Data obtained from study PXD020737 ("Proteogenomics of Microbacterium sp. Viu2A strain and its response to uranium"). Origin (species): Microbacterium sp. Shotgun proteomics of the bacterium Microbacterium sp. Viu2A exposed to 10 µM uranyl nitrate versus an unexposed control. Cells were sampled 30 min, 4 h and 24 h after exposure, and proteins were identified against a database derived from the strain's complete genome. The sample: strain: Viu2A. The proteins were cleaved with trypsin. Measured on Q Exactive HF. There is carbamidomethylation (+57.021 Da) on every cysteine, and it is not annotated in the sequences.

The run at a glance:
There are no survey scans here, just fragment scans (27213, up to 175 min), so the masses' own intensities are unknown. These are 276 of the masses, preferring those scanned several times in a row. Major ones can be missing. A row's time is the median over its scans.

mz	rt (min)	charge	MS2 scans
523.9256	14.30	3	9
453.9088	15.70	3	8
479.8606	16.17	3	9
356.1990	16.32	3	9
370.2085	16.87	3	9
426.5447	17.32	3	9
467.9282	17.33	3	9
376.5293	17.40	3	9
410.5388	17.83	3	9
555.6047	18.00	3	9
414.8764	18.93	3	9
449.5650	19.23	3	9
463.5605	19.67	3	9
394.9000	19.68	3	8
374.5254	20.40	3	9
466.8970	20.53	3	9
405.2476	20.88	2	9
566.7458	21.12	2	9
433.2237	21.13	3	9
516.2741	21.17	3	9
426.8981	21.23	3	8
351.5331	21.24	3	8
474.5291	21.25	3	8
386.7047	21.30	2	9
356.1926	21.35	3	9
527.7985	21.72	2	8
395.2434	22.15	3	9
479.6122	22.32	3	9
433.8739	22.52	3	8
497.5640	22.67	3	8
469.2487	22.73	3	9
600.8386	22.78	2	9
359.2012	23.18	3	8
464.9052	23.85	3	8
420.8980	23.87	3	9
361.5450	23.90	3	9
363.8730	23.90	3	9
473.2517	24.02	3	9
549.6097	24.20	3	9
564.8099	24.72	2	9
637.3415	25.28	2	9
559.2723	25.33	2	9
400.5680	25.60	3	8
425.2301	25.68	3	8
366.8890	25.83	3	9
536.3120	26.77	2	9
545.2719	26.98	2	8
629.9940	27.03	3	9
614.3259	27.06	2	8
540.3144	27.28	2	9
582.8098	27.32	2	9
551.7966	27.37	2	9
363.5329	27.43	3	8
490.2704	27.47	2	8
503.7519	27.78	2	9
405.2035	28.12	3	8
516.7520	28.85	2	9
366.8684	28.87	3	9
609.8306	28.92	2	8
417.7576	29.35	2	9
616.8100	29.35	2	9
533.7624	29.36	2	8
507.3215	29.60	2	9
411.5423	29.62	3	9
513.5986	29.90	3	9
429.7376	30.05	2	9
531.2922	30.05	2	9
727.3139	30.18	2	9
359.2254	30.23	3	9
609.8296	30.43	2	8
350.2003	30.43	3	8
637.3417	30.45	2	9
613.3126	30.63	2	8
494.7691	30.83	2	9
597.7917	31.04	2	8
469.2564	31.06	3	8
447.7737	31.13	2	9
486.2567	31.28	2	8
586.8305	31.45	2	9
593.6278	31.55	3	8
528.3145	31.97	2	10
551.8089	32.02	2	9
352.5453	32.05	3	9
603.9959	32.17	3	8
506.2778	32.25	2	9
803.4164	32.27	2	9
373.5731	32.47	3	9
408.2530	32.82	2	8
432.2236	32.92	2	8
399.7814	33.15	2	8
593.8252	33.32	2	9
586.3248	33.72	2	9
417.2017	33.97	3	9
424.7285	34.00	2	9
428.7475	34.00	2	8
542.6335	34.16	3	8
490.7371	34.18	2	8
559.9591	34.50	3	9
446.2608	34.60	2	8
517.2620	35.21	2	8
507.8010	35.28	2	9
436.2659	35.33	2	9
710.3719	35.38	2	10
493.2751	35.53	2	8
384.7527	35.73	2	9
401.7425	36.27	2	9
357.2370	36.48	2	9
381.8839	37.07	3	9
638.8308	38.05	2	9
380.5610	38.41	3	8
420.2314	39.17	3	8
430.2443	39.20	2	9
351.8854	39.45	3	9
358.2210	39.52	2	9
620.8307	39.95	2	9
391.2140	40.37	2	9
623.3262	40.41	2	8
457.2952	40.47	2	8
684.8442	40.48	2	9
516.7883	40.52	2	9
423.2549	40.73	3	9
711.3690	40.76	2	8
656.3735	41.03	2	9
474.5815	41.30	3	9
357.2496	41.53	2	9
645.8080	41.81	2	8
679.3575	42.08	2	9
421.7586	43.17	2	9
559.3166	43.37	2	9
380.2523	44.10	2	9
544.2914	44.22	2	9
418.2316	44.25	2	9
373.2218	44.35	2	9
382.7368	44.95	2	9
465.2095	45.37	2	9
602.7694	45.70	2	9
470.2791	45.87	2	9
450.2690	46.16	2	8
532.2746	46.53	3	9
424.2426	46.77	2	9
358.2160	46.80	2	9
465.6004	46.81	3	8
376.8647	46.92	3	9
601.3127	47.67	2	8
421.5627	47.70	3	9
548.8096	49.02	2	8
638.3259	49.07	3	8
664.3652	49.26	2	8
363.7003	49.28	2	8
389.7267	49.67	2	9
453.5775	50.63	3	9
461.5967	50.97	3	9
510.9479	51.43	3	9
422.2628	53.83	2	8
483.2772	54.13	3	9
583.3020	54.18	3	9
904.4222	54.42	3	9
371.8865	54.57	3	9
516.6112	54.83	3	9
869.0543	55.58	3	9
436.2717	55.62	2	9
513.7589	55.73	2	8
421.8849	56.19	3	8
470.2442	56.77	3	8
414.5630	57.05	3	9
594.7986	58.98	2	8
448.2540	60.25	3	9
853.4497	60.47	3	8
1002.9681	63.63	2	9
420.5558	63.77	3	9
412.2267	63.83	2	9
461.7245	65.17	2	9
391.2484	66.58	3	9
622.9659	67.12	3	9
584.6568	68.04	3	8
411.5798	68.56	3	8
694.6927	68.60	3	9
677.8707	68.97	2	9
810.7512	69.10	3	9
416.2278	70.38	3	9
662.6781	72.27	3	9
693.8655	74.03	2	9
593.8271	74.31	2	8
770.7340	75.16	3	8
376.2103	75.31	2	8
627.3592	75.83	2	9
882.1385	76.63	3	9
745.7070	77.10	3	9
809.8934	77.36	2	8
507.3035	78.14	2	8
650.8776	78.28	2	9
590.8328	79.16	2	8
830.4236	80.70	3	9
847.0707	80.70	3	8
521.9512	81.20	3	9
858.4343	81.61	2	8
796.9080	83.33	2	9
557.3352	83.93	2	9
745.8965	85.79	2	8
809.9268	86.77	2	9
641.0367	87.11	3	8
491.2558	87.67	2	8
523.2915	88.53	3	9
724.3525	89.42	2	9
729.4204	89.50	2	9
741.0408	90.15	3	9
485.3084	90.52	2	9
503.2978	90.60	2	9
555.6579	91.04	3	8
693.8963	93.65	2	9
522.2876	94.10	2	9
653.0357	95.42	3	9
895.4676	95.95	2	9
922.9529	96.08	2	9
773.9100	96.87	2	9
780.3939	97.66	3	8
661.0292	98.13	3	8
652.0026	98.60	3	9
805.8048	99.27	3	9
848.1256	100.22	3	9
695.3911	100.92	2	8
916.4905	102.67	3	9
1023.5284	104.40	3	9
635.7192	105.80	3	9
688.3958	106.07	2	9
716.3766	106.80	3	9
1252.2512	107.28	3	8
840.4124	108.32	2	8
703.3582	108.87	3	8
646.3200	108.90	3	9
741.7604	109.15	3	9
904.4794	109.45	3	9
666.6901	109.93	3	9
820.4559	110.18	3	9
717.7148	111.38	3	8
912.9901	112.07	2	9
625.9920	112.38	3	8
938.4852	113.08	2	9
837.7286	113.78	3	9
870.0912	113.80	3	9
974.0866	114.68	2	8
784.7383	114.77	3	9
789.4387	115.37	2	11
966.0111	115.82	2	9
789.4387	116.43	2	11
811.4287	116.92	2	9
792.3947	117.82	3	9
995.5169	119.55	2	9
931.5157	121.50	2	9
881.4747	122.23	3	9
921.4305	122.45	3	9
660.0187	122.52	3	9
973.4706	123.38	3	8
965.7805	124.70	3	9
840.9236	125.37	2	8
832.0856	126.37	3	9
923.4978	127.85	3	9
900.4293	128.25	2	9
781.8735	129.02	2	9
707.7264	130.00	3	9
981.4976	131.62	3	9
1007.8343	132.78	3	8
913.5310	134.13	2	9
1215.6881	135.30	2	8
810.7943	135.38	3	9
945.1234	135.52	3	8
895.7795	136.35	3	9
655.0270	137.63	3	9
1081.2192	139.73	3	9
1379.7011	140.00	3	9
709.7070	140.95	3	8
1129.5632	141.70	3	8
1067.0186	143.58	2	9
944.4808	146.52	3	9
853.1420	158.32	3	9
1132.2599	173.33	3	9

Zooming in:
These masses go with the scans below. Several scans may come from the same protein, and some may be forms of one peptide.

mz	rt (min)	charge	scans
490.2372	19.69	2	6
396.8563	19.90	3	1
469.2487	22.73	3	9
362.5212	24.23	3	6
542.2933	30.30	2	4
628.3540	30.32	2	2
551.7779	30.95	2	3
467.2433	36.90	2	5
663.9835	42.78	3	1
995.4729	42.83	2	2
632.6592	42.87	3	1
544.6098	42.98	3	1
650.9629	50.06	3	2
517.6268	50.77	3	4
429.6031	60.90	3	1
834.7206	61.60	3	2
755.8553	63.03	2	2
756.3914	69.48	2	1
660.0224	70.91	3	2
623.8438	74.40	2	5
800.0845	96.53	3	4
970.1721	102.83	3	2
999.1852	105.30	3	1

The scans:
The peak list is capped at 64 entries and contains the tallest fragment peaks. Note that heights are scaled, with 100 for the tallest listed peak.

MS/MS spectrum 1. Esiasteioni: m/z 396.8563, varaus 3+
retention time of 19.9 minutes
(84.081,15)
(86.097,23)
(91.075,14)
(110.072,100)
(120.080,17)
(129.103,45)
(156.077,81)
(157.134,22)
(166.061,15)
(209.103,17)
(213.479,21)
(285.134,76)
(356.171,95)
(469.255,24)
Candidate peptides:
1. FHALPNDTHH: strong
From: Flavin reductase family protein (PWF71_02130, A0AAJ6AQW4, Microbacterium maritypicum)
Fragment ions: 110.07 = H immonium; 356.17 = b3; 156.08 = y1; 285.13 = b2; 469.26 = b4; 86.10 = L/I immonium; 209.10 = int. HA; 120.08 = F immonium

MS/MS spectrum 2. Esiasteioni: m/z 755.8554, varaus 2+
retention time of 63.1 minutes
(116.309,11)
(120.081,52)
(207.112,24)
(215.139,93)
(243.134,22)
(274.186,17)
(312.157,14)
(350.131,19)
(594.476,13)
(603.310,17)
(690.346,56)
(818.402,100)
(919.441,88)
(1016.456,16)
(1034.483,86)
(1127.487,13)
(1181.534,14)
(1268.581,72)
Candidate peptides:
1. ELSFDTGASAEEVR: very strong
From: DUF3107 domain-containing protein (NMQ05_11670, A0ACD4B336, Microbacterium maritypicum)
Fragment ions: 818.40 = y8; 215.14 = a2; 919.44 = y9; 1034.48 = y10; 1268.58 = y12; 690.35 = y6; 120.08 = F immonium; 243.13 = b2; 274.19 = y2; 603.31 = y5; 1016.46 = y10-H2O; 1181.53 = y11; 312.16 = b3-H2O

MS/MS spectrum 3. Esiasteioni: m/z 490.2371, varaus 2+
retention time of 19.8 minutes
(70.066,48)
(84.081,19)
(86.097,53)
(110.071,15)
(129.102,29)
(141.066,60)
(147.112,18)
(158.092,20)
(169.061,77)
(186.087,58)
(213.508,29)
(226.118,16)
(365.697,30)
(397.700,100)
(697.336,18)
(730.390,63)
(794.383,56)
Candidate peptides:
1. ANPQM[+15.9949]FQK: strong
From: Ribosome recycling factor (frr, A0ACD4B1T8, Microbacterium maritypicum)
Fragment ions: 397.70 = y6 2+; 169.06 = b2-NH3; 730.39 = y6-CH4SO; 186.09 = b2; 794.38 = y6; 70.07 = P immonium; 365.70 = y6-CH4SO 2+; 129.10 = y1-H2O; 158.09 = a2; 84.08 = K-NH3 immonium; 147.11 = y1; 697.34 = y5; 226.12 = int. PQ

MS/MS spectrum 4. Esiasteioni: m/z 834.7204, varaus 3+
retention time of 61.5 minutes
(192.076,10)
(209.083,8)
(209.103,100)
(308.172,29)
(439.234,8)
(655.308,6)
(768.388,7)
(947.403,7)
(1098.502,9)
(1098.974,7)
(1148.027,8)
Candidate peptides:
1. AHVTSLPGGFDVCRPGCCENIR: weak
From: Coproporphyrin III ferrochelatase (hemH, A0A4Y4B7T8, Microbacterium maritypicum), if the peptide is right
Fragment ions: 209.10 = b2; 308.17 = b3; 947.40 = y16 2+; 1098.97 = b20-H2O 2+

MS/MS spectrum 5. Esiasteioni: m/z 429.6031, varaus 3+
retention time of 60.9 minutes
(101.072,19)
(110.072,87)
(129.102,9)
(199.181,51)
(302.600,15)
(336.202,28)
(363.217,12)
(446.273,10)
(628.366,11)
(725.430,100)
Candidate peptides:
1. ILVVHPPTLAAR: weak
From: 3-dehydroquinate synthase (aroB, A0AAD3ZZV6, Microbacterium maritypicum), if the peptide is right
Fragment ions: 725.43 = y7; 110.07 = H immonium; 199.18 = a2; 336.20 = int. VVH; 363.22 = y7 2+; 628.37 = y6

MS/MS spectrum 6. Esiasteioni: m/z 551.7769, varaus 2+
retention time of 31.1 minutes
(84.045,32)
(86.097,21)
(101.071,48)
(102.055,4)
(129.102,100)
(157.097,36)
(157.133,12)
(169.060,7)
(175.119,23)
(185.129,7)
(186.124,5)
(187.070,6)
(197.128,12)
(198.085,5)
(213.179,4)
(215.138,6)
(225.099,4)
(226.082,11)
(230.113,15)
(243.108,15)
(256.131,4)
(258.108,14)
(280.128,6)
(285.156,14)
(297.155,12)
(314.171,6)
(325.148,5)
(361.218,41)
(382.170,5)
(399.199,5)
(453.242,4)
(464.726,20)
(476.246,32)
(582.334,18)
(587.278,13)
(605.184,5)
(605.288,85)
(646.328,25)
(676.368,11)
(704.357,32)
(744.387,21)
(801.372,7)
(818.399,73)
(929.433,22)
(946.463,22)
Candidate peptides:
1. GVQNVEDSVR: very strong
From: Alpha-hydroxy-acid oxidizing protein (NMQ05_13940, A0ACD4B3F7, Microbacterium maritypicum)
Fragment ions: 129.10 = a2; 605.29 = y5; 818.40 = y7; 101.07 = Q immonium; 361.22 = y3; 157.10 = b2; 476.25 = y4; 84.05 = E-H2O immonium; 704.36 = y6; 175.12 = y1; 946.46 = y8; 929.43 = y8-NH3; 464.73 = y8-H2O 2+; 243.11 = int. QN; 285.16 = b3; 587.28 = y5-H2O; 801.37 = y7-NH3; 382.17 = b4-NH3; 399.20 = b4; 102.06 = E immonium

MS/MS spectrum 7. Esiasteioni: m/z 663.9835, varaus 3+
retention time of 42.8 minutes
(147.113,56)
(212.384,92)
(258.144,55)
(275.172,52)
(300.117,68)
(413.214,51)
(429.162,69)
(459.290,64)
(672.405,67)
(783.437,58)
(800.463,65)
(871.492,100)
Candidate peptides:
1. TDNTSTPSDEAAQNVALQK: strong
From: Universal stress protein (NMQ05_02110, A0ACD4B7J3, Microbacterium maritypicum)
Fragment ions: 871.49 = y8; 429.16 = int. PSDE; 300.12 = int. PSD; 672.41 = y6; 800.46 = y7; 459.29 = y4; 783.44 = y7-NH3; 147.11 = y1; 258.14 = y2-NH3; 275.17 = y2; 413.21 = int. AQNV

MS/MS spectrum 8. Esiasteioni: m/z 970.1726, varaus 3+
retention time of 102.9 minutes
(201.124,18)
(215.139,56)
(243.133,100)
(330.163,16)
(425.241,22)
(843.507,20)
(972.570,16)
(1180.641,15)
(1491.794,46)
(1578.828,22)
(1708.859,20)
Candidate peptides:
1. IEVTLDGVSSTVESPVDAHESVLNAALR: weak
From: Phenylacetic acid degradation protein (paaE, A0A4Y4B7K5, Microbacterium maritypicum), if the peptide is right
Fragment ions: 243.13 = b2; 215.14 = a2; 1491.79 = y14; 425.24 = b4-H2O; 1578.83 = y15; 843.51 = y8; 201.12 = int. VT; 1180.64 = y11

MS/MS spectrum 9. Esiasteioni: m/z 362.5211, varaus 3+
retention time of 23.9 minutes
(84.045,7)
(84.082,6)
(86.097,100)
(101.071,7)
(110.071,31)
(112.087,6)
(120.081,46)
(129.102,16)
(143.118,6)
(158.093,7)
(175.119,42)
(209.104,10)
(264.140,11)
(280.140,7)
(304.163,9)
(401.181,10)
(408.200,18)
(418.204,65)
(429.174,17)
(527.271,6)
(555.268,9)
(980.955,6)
Candidate peptides:
1. AAHQFLNER: very strong
From: Type I restriction enzyme HsdR N-terminal domain-containing protein (PWF71_01115, A0AAJ5VBS8, Microbacterium maritypicum)
Fragment ions: 86.10 = L/I immonium; 418.20 = y3; 120.08 = F immonium; 175.12 = y1; 110.07 = H immonium; 408.20 = b4; 401.18 = y3-NH3; 209.10 = int. AH; 555.27 = b5; 304.16 = y2; 101.07 = Q immonium; 84.05 = E-H2O immonium; 158.09 = y1-NH3; 280.14 = b3; 527.27 = a5; 112.09 = R-NH3 immonium

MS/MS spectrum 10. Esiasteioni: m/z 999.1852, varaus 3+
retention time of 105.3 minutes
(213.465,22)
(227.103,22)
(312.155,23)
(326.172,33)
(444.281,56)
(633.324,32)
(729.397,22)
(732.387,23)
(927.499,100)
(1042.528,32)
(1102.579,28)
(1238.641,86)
Candidate peptides:
1. VVYAEAVEQLPEVATGTPVDPTPGMPTVK: strong
From: Peptidyl-prolyl cis-trans isomerase (F6W70_06600, A0AAD3X4C4, Microbacterium maritypicum)
Fragment ions: 927.50 = y9; 1238.64 = y12; 444.28 = y4; 326.17 = int. PEV; 633.32 = b6; 1042.53 = y10; 1102.58 = b10; 732.39 = b7; 312.16 = int. PVD; 729.40 = y7; 227.10 = int. PE

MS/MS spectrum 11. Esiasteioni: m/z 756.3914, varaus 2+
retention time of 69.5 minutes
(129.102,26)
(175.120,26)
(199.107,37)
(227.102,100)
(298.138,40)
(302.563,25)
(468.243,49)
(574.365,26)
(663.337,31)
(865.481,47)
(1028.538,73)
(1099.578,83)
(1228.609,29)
Candidate peptides:
1. VSPEAYNAVIGTYK: strong
From: Succinate dehydrogenase, cytochrome b556 subunit (sdhC, A0ACD4B9J3, Microbacterium maritypicum)
Fragment ions: 227.10 = int. PE; 1099.58 = y10; 1028.54 = y9; 468.24 = y4; 865.48 = y8; 298.14 = int. PEA; 199.11 = int. PE-CO; 663.34 = y12 2+; 1228.61 = y11; 129.10 = y1-H2O

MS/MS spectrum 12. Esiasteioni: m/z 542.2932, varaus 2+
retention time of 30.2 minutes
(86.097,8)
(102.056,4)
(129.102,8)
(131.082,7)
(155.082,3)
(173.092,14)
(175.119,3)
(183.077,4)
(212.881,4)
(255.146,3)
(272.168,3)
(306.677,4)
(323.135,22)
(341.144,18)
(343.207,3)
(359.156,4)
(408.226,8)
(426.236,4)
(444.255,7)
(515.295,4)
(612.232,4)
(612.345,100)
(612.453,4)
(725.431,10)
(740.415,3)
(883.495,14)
Candidate peptides:
1. EAGTLPATAPR: very strong
From: Cytosine permease (MLI01_21220, A0A4Y4BAY4, Microbacterium maritypicum)
Fragment ions: 612.35 = y6; 341.14 = b4-H2O; 173.09 = a2; 883.50 = y9; 725.43 = y7; 86.10 = L/I immonium; 444.26 = y4; 306.68 = y6 2+; 359.16 = b4; 183.08 = b2-H2O; 515.30 = y5; 102.06 = a1; 255.15 = y2-NH3; 343.21 = y3; 175.12 = y1; 272.17 = y2

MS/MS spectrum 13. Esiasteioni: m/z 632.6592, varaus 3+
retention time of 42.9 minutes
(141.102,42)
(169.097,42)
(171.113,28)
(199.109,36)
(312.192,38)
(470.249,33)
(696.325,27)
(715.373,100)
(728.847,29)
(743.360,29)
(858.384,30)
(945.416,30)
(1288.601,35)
Candidate peptides:
1. TPLKPALETSDCLHASR: very strong
From: Nucleotidyltransferase (NMQ05_03180, A0ACD4B7N9, Microbacterium maritypicum)
Fragment ions: 141.10 = int. PA-CO; 169.10 = int. PA; 312.19 = b3; 199.11 = b2; 1288.60 = y11; 470.25 = y4; 945.42 = y8; 858.38 = y7; 728.85 = y13 2+; 743.36 = y6; 171.11 = a2

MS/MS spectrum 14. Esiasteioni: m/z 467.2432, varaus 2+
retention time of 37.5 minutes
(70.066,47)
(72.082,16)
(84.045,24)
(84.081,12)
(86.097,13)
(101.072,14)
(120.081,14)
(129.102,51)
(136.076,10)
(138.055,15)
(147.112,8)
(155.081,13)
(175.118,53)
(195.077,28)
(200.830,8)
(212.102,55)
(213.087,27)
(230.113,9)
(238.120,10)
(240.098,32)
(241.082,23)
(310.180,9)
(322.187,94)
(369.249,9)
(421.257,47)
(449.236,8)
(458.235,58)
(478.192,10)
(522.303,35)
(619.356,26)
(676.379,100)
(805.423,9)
Candidate peptides:
1. QEGPTVFR: very strong
From: Beta-ketoacyl-[acyl-carrier-protein] synthase III (F6W70_09190, A0A4Y4B9M6, Microbacterium maritypicum)
Fragment ions: 676.38 = y6; 322.19 = y2; 458.24 = p-H2O 2+; 175.12 = y1; 421.26 = y3; 70.07 = P immonium; 522.30 = y4; 240.10 = b2-H2O; 619.36 = y5; 84.05 = E-H2O immonium; 241.08 = b2-NH3; 72.08 = V immonium; 101.07 = a1; 120.08 = F immonium; 155.08 = int. GP; 230.11 = a2; 310.18 = y5 2+; 805.42 = y7

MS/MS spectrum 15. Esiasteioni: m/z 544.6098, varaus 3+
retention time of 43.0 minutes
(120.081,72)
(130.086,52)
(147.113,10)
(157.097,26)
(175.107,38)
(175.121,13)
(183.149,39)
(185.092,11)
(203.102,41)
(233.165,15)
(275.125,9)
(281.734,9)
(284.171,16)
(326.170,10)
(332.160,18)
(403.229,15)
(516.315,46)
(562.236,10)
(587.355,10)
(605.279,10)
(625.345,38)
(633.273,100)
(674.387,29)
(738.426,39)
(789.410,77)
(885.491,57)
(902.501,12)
Candidate peptides:
1. HHETGAPLDSAIVER: very strong
From: Peptidyl-dipeptidase Dcp (dcp, A0A4Y4B8A6, Microbacterium maritypicum)
Fragment ions: 633.27 = b6; 789.41 = y7; 516.32 = y4; 674.39 = y6; 403.23 = y3; 175.12 = y1; 902.50 = y8; 587.36 = y5; 326.17 = int. PLD; 562.24 = b5; 605.28 = a6; 275.13 = b2

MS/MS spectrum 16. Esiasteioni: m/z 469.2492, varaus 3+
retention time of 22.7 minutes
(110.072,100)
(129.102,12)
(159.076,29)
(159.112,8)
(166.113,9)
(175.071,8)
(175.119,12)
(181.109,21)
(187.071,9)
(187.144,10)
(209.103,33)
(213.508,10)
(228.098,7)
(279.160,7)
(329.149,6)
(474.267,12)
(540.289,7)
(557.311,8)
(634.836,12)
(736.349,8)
Candidate peptides:
1. HADAAAAAGLPERR: strong
From: Glycosyl transferase (MLI01_17110, A0A4Y4B5A6, Microbacterium maritypicum)
Fragment ions: 110.07 = H immonium; 209.10 = b2; 159.08 = int. AD-CO; 181.11 = a2; 175.12 = y1; 634.84 = y13 2+; 166.11 = y2 2+; 187.07 = int. AD; 736.35 = b9; 557.31 = y4; 540.29 = y4-NH3; 279.16 = y4 2+

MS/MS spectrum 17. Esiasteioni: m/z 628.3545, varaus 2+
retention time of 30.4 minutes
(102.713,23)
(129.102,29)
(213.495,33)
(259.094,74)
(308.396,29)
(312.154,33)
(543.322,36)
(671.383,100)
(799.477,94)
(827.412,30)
Candidate peptides:
1. EEVVKQLSPAR: strong
From: Aspartate ammonia-lyase (aspA, A0A4Y4B858, Microbacterium maritypicum)
Fragment ions: 671.38 = y6; 799.48 = y7; 259.09 = b2; 543.32 = y5

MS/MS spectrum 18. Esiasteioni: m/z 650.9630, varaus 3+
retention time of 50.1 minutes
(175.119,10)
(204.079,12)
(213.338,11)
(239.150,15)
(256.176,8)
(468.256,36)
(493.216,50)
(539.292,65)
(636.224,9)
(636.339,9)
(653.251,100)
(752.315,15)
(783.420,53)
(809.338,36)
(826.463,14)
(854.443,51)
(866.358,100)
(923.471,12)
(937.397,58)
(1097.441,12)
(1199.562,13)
Candidate peptides:
1. VRPDAPFACAGGVCGTCR: very strong
From: Phenylacetic acid degradation protein (paaE, A0A4Y4B7K5, Microbacterium maritypicum)
Fragment ions: 653.25 = y5; 866.36 = y8; 539.29 = b5; 937.40 = y9; 783.42 = b7; 854.44 = b8; 493.22 = y4; 809.34 = y7; 468.26 = b4; 752.32 = y6; 239.15 = b2-NH3; 1199.56 = b12; 1097.44 = y10; 175.12 = y1; 636.34 = b6; 636.22 = y5-NH3; 256.18 = b2

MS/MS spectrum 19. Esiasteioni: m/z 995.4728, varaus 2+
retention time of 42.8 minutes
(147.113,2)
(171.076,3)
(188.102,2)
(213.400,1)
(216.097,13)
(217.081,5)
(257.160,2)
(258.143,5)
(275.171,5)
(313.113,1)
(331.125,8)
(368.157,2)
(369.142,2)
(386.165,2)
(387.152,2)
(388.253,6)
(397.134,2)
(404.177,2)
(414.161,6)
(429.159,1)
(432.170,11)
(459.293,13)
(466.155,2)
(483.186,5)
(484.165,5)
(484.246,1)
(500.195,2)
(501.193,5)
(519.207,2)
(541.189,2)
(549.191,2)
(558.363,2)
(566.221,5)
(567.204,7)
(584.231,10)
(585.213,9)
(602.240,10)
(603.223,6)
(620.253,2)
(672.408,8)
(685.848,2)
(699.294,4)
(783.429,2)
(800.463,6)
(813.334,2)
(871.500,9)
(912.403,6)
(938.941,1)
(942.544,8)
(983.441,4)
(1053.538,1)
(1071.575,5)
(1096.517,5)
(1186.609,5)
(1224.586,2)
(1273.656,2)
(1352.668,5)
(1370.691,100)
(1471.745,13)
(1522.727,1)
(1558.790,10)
The same neutral mass as scan 7, in a different charge state and at about the same time. Shared peaks include scan 7's y1, y2, y4, y6, y7 and y8.
Candidate peptides:
1. TDNTSTPSDEAAQNVALQK: very strong
From: Universal stress protein (NMQ05_02110, A0ACD4B7J3, Microbacterium maritypicum)
Fragment ions: 1370.69 = y13; 216.10 = int. NT; 1471.75 = y14; 459.29 = y4; 432.17 = b4; 602.24 = b6-H2O; 1558.79 = y15; 871.50 = y8; 331.13 = b3; 942.54 = y9; 672.41 = y6; 603.22 = b6-NH3; 388.25 = y3; 414.16 = b4-H2O; 800.46 = y7; 1071.58 = y10; 1352.67 = y13-H2O; 1186.61 = y11; 501.19 = b5-H2O; 217.08 = b2; 275.17 = y2; 258.14 = y2-NH3; 699.29 = b7-H2O; 387.15 = int. DEAA; 558.36 = y5; 404.18 = a4; 257.16 = y2-H2O; 620.25 = b6; 519.21 = b5; 685.85 = y13 2+; 188.10 = int. NT-CO; 500.20 = int. PSDEA; 147.11 = y1; 783.43 = y7-NH3; 1273.66 = y12; 313.11 = b3-H2O; 429.16 = int. PSDE

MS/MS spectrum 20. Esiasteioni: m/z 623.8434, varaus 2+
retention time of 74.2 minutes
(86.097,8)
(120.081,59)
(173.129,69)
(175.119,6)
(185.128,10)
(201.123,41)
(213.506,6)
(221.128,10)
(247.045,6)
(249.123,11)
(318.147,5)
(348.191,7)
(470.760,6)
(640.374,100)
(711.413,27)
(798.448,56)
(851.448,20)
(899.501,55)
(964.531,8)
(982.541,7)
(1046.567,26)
Candidate peptides:
1. SLFTSAPASLPR: very strong
From: Phenylacetic acid degradation protein (paaE, A0A4Y4B7K5, Microbacterium maritypicum)
Fragment ions: 640.37 = y6; 173.13 = a2; 120.08 = F immonium; 798.45 = y8; 899.50 = y9; 201.12 = b2; 711.41 = y7; 1046.57 = y10; 249.12 = int. FT; 221.13 = int. FT-CO; 86.10 = L/I immonium; 348.19 = b3; 175.12 = y1

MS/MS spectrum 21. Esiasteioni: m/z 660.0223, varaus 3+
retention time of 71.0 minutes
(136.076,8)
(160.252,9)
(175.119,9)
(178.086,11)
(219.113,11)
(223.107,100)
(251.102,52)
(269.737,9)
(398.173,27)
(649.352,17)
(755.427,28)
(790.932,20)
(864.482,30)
Candidate peptides:
1. SYFAVLLDDNNRKPVAR: strong
From: Type I restriction enzyme HsdR N-terminal domain-containing protein (PWF71_01115, A0AAJ5VBS8, Microbacterium maritypicum)
Fragment ions: 223.11 = a2; 251.10 = b2; 864.48 = y15 2+; 755.43 = y13 2+; 398.17 = b3; 649.35 = y11 2+; 219.11 = int. FA; 175.12 = y1; 136.08 = Y immonium

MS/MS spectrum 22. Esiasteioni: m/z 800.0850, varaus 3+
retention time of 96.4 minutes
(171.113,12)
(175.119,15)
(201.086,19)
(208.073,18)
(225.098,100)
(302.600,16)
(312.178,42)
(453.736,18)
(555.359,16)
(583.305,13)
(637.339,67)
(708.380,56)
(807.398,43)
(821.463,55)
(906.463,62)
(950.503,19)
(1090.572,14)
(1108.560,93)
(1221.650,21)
Candidate peptides:
1. SHPELTAAVAEALGTEIAPVEHR: very strong
From: Ribose-phosphate diphosphokinase (NMQ05_06000, A0ACD4B9B2, Microbacterium maritypicum)
Fragment ions: 225.10 = b2; 1108.56 = y10; 637.34 = y5; 906.46 = b9; 708.38 = y6; 821.46 = y7; 807.40 = b8; 312.18 = y2; 1221.65 = y11; 950.50 = y8; 201.09 = int. AE; 453.74 = b9 2+; 175.12 = y1; 1090.57 = y10-H2O; 583.31 = int. PELTAA; 171.11 = int. AV

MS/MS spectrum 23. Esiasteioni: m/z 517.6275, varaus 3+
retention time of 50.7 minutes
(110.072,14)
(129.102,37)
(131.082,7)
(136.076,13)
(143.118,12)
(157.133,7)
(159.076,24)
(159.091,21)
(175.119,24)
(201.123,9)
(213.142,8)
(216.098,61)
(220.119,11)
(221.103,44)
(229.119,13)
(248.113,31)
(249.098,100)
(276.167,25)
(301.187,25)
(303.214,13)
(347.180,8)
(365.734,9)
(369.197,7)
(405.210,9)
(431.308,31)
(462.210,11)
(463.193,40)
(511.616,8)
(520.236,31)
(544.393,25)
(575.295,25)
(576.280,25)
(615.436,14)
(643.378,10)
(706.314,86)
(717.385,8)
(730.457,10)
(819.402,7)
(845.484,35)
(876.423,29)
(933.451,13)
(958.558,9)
Candidate peptides:
1. QHVDLIDDALKRK: very strong
From: Ribosome recycling factor (frr, A0ACD4B1T8, Microbacterium maritypicum)
Fragment ions: 249.10 = b2-NH3; 463.19 = b4-NH3; 129.10 = y1-H2O; 845.48 = y7; 248.11 = b2-H2O; 431.31 = y3; 576.28 = b5-NH3; 575.30 = b5-H2O; 544.39 = y4; 110.07 = H immonium; 615.44 = y5; 303.21 = y2; 229.12 = int. DL; 462.21 = b4-H2O; 643.38 = y11 2+; 730.46 = y6; 201.12 = int. DL-CO; 365.73 = y6 2+; 347.18 = b3-H2O

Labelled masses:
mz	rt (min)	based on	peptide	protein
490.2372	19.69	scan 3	ANPQM[+15.9949]FQK	frr
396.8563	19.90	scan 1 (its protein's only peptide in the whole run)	FHALPNDTHH	Flavin reductase family protein (A0AAJ6AQW4) (rests on one peptide)
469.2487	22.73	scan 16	HADAAAAAGLPERR	Glycosyl transferase (A0A4Y4B5A6)
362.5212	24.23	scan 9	AAHQFLNER	Type I restriction enzyme HsdR N-terminal domain-containing protein (A0AAJ5VBS8)
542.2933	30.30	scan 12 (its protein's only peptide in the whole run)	EAGTLPATAPR	Cytosine permease (A0A4Y4BAY4) (rests on one peptide)
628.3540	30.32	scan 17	EEVVKQLSPAR	aspA
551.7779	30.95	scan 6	GVQNVEDSVR	Alpha-hydroxy-acid oxidizing protein (A0ACD4B3F7)
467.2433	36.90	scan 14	QEGPTVFR	Beta-ketoacyl-[acyl-carrier-protein] synthase III (A0A4Y4B9M6)
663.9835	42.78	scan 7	TDNTSTPSDEAAQNVALQK	Universal stress protein (A0ACD4B7J3)
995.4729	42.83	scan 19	TDNTSTPSDEAAQNVALQK	Universal stress protein (A0ACD4B7J3)
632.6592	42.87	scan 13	TPLKPALETSDCLHASR	Nucleotidyltransferase (A0ACD4B7N9)
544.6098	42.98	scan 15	HHETGAPLDSAIVER	dcp
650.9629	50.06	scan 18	VRPDAPFACAGGVCGTCR	paaE
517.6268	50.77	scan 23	QHVDLIDDALKRK	frr
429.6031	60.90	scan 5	ILVVHPPTLAAR (uncertain)	aroB, if the peptide is right
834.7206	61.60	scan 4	AHVTSLPGGFDVCRPGCCENIR (uncertain)	hemH, if the peptide is right
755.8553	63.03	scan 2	ELSFDTGASAEEVR	DUF3107 domain-containing protein (A0ACD4B336)
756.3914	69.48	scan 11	VSPEAYNAVIGTYK	sdhC
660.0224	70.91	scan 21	SYFAVLLDDNNRKPVAR	Type I restriction enzyme HsdR N-terminal domain-containing protein (A0AAJ5VBS8)
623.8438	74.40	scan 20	SLFTSAPASLPR	paaE
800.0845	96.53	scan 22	SHPELTAAVAEALGTEIAPVEHR	Ribose-phosphate diphosphokinase (A0ACD4B9B2)
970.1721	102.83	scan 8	IEVTLDGVSSTVESPVDAHESVLNAALR (uncertain)	paaE, if the peptide is right
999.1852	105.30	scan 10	VVYAEAVEQLPEVATGTPVDPTPGMPTVK	Peptidyl-prolyl cis-trans isomerase (A0AAD3X4C4)

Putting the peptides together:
- Scans 3 and 23: 2 peptides of Ribosome recycling factor (frr, A0ACD4B1T8, Microbacterium maritypicum). These scans cover residues 32-39 and 165-177 of its 184 residues.
- Scans 9 and 21: 2 peptides of Type I restriction enzyme HsdR N-terminal domain-containing protein (PWF71_01115, A0AAJ5VBS8, Microbacterium maritypicum). These scans cover residues 219-227 and 299-315 of its 361 residues.
- Scans 18 and 20: 2 peptides of Phenylacetic acid degradation protein (paaE, A0A4Y4B7K5, Microbacterium maritypicum). These scans cover residues 2-13 and 326-343 of its 387 residues. Scan 8 may belong here too.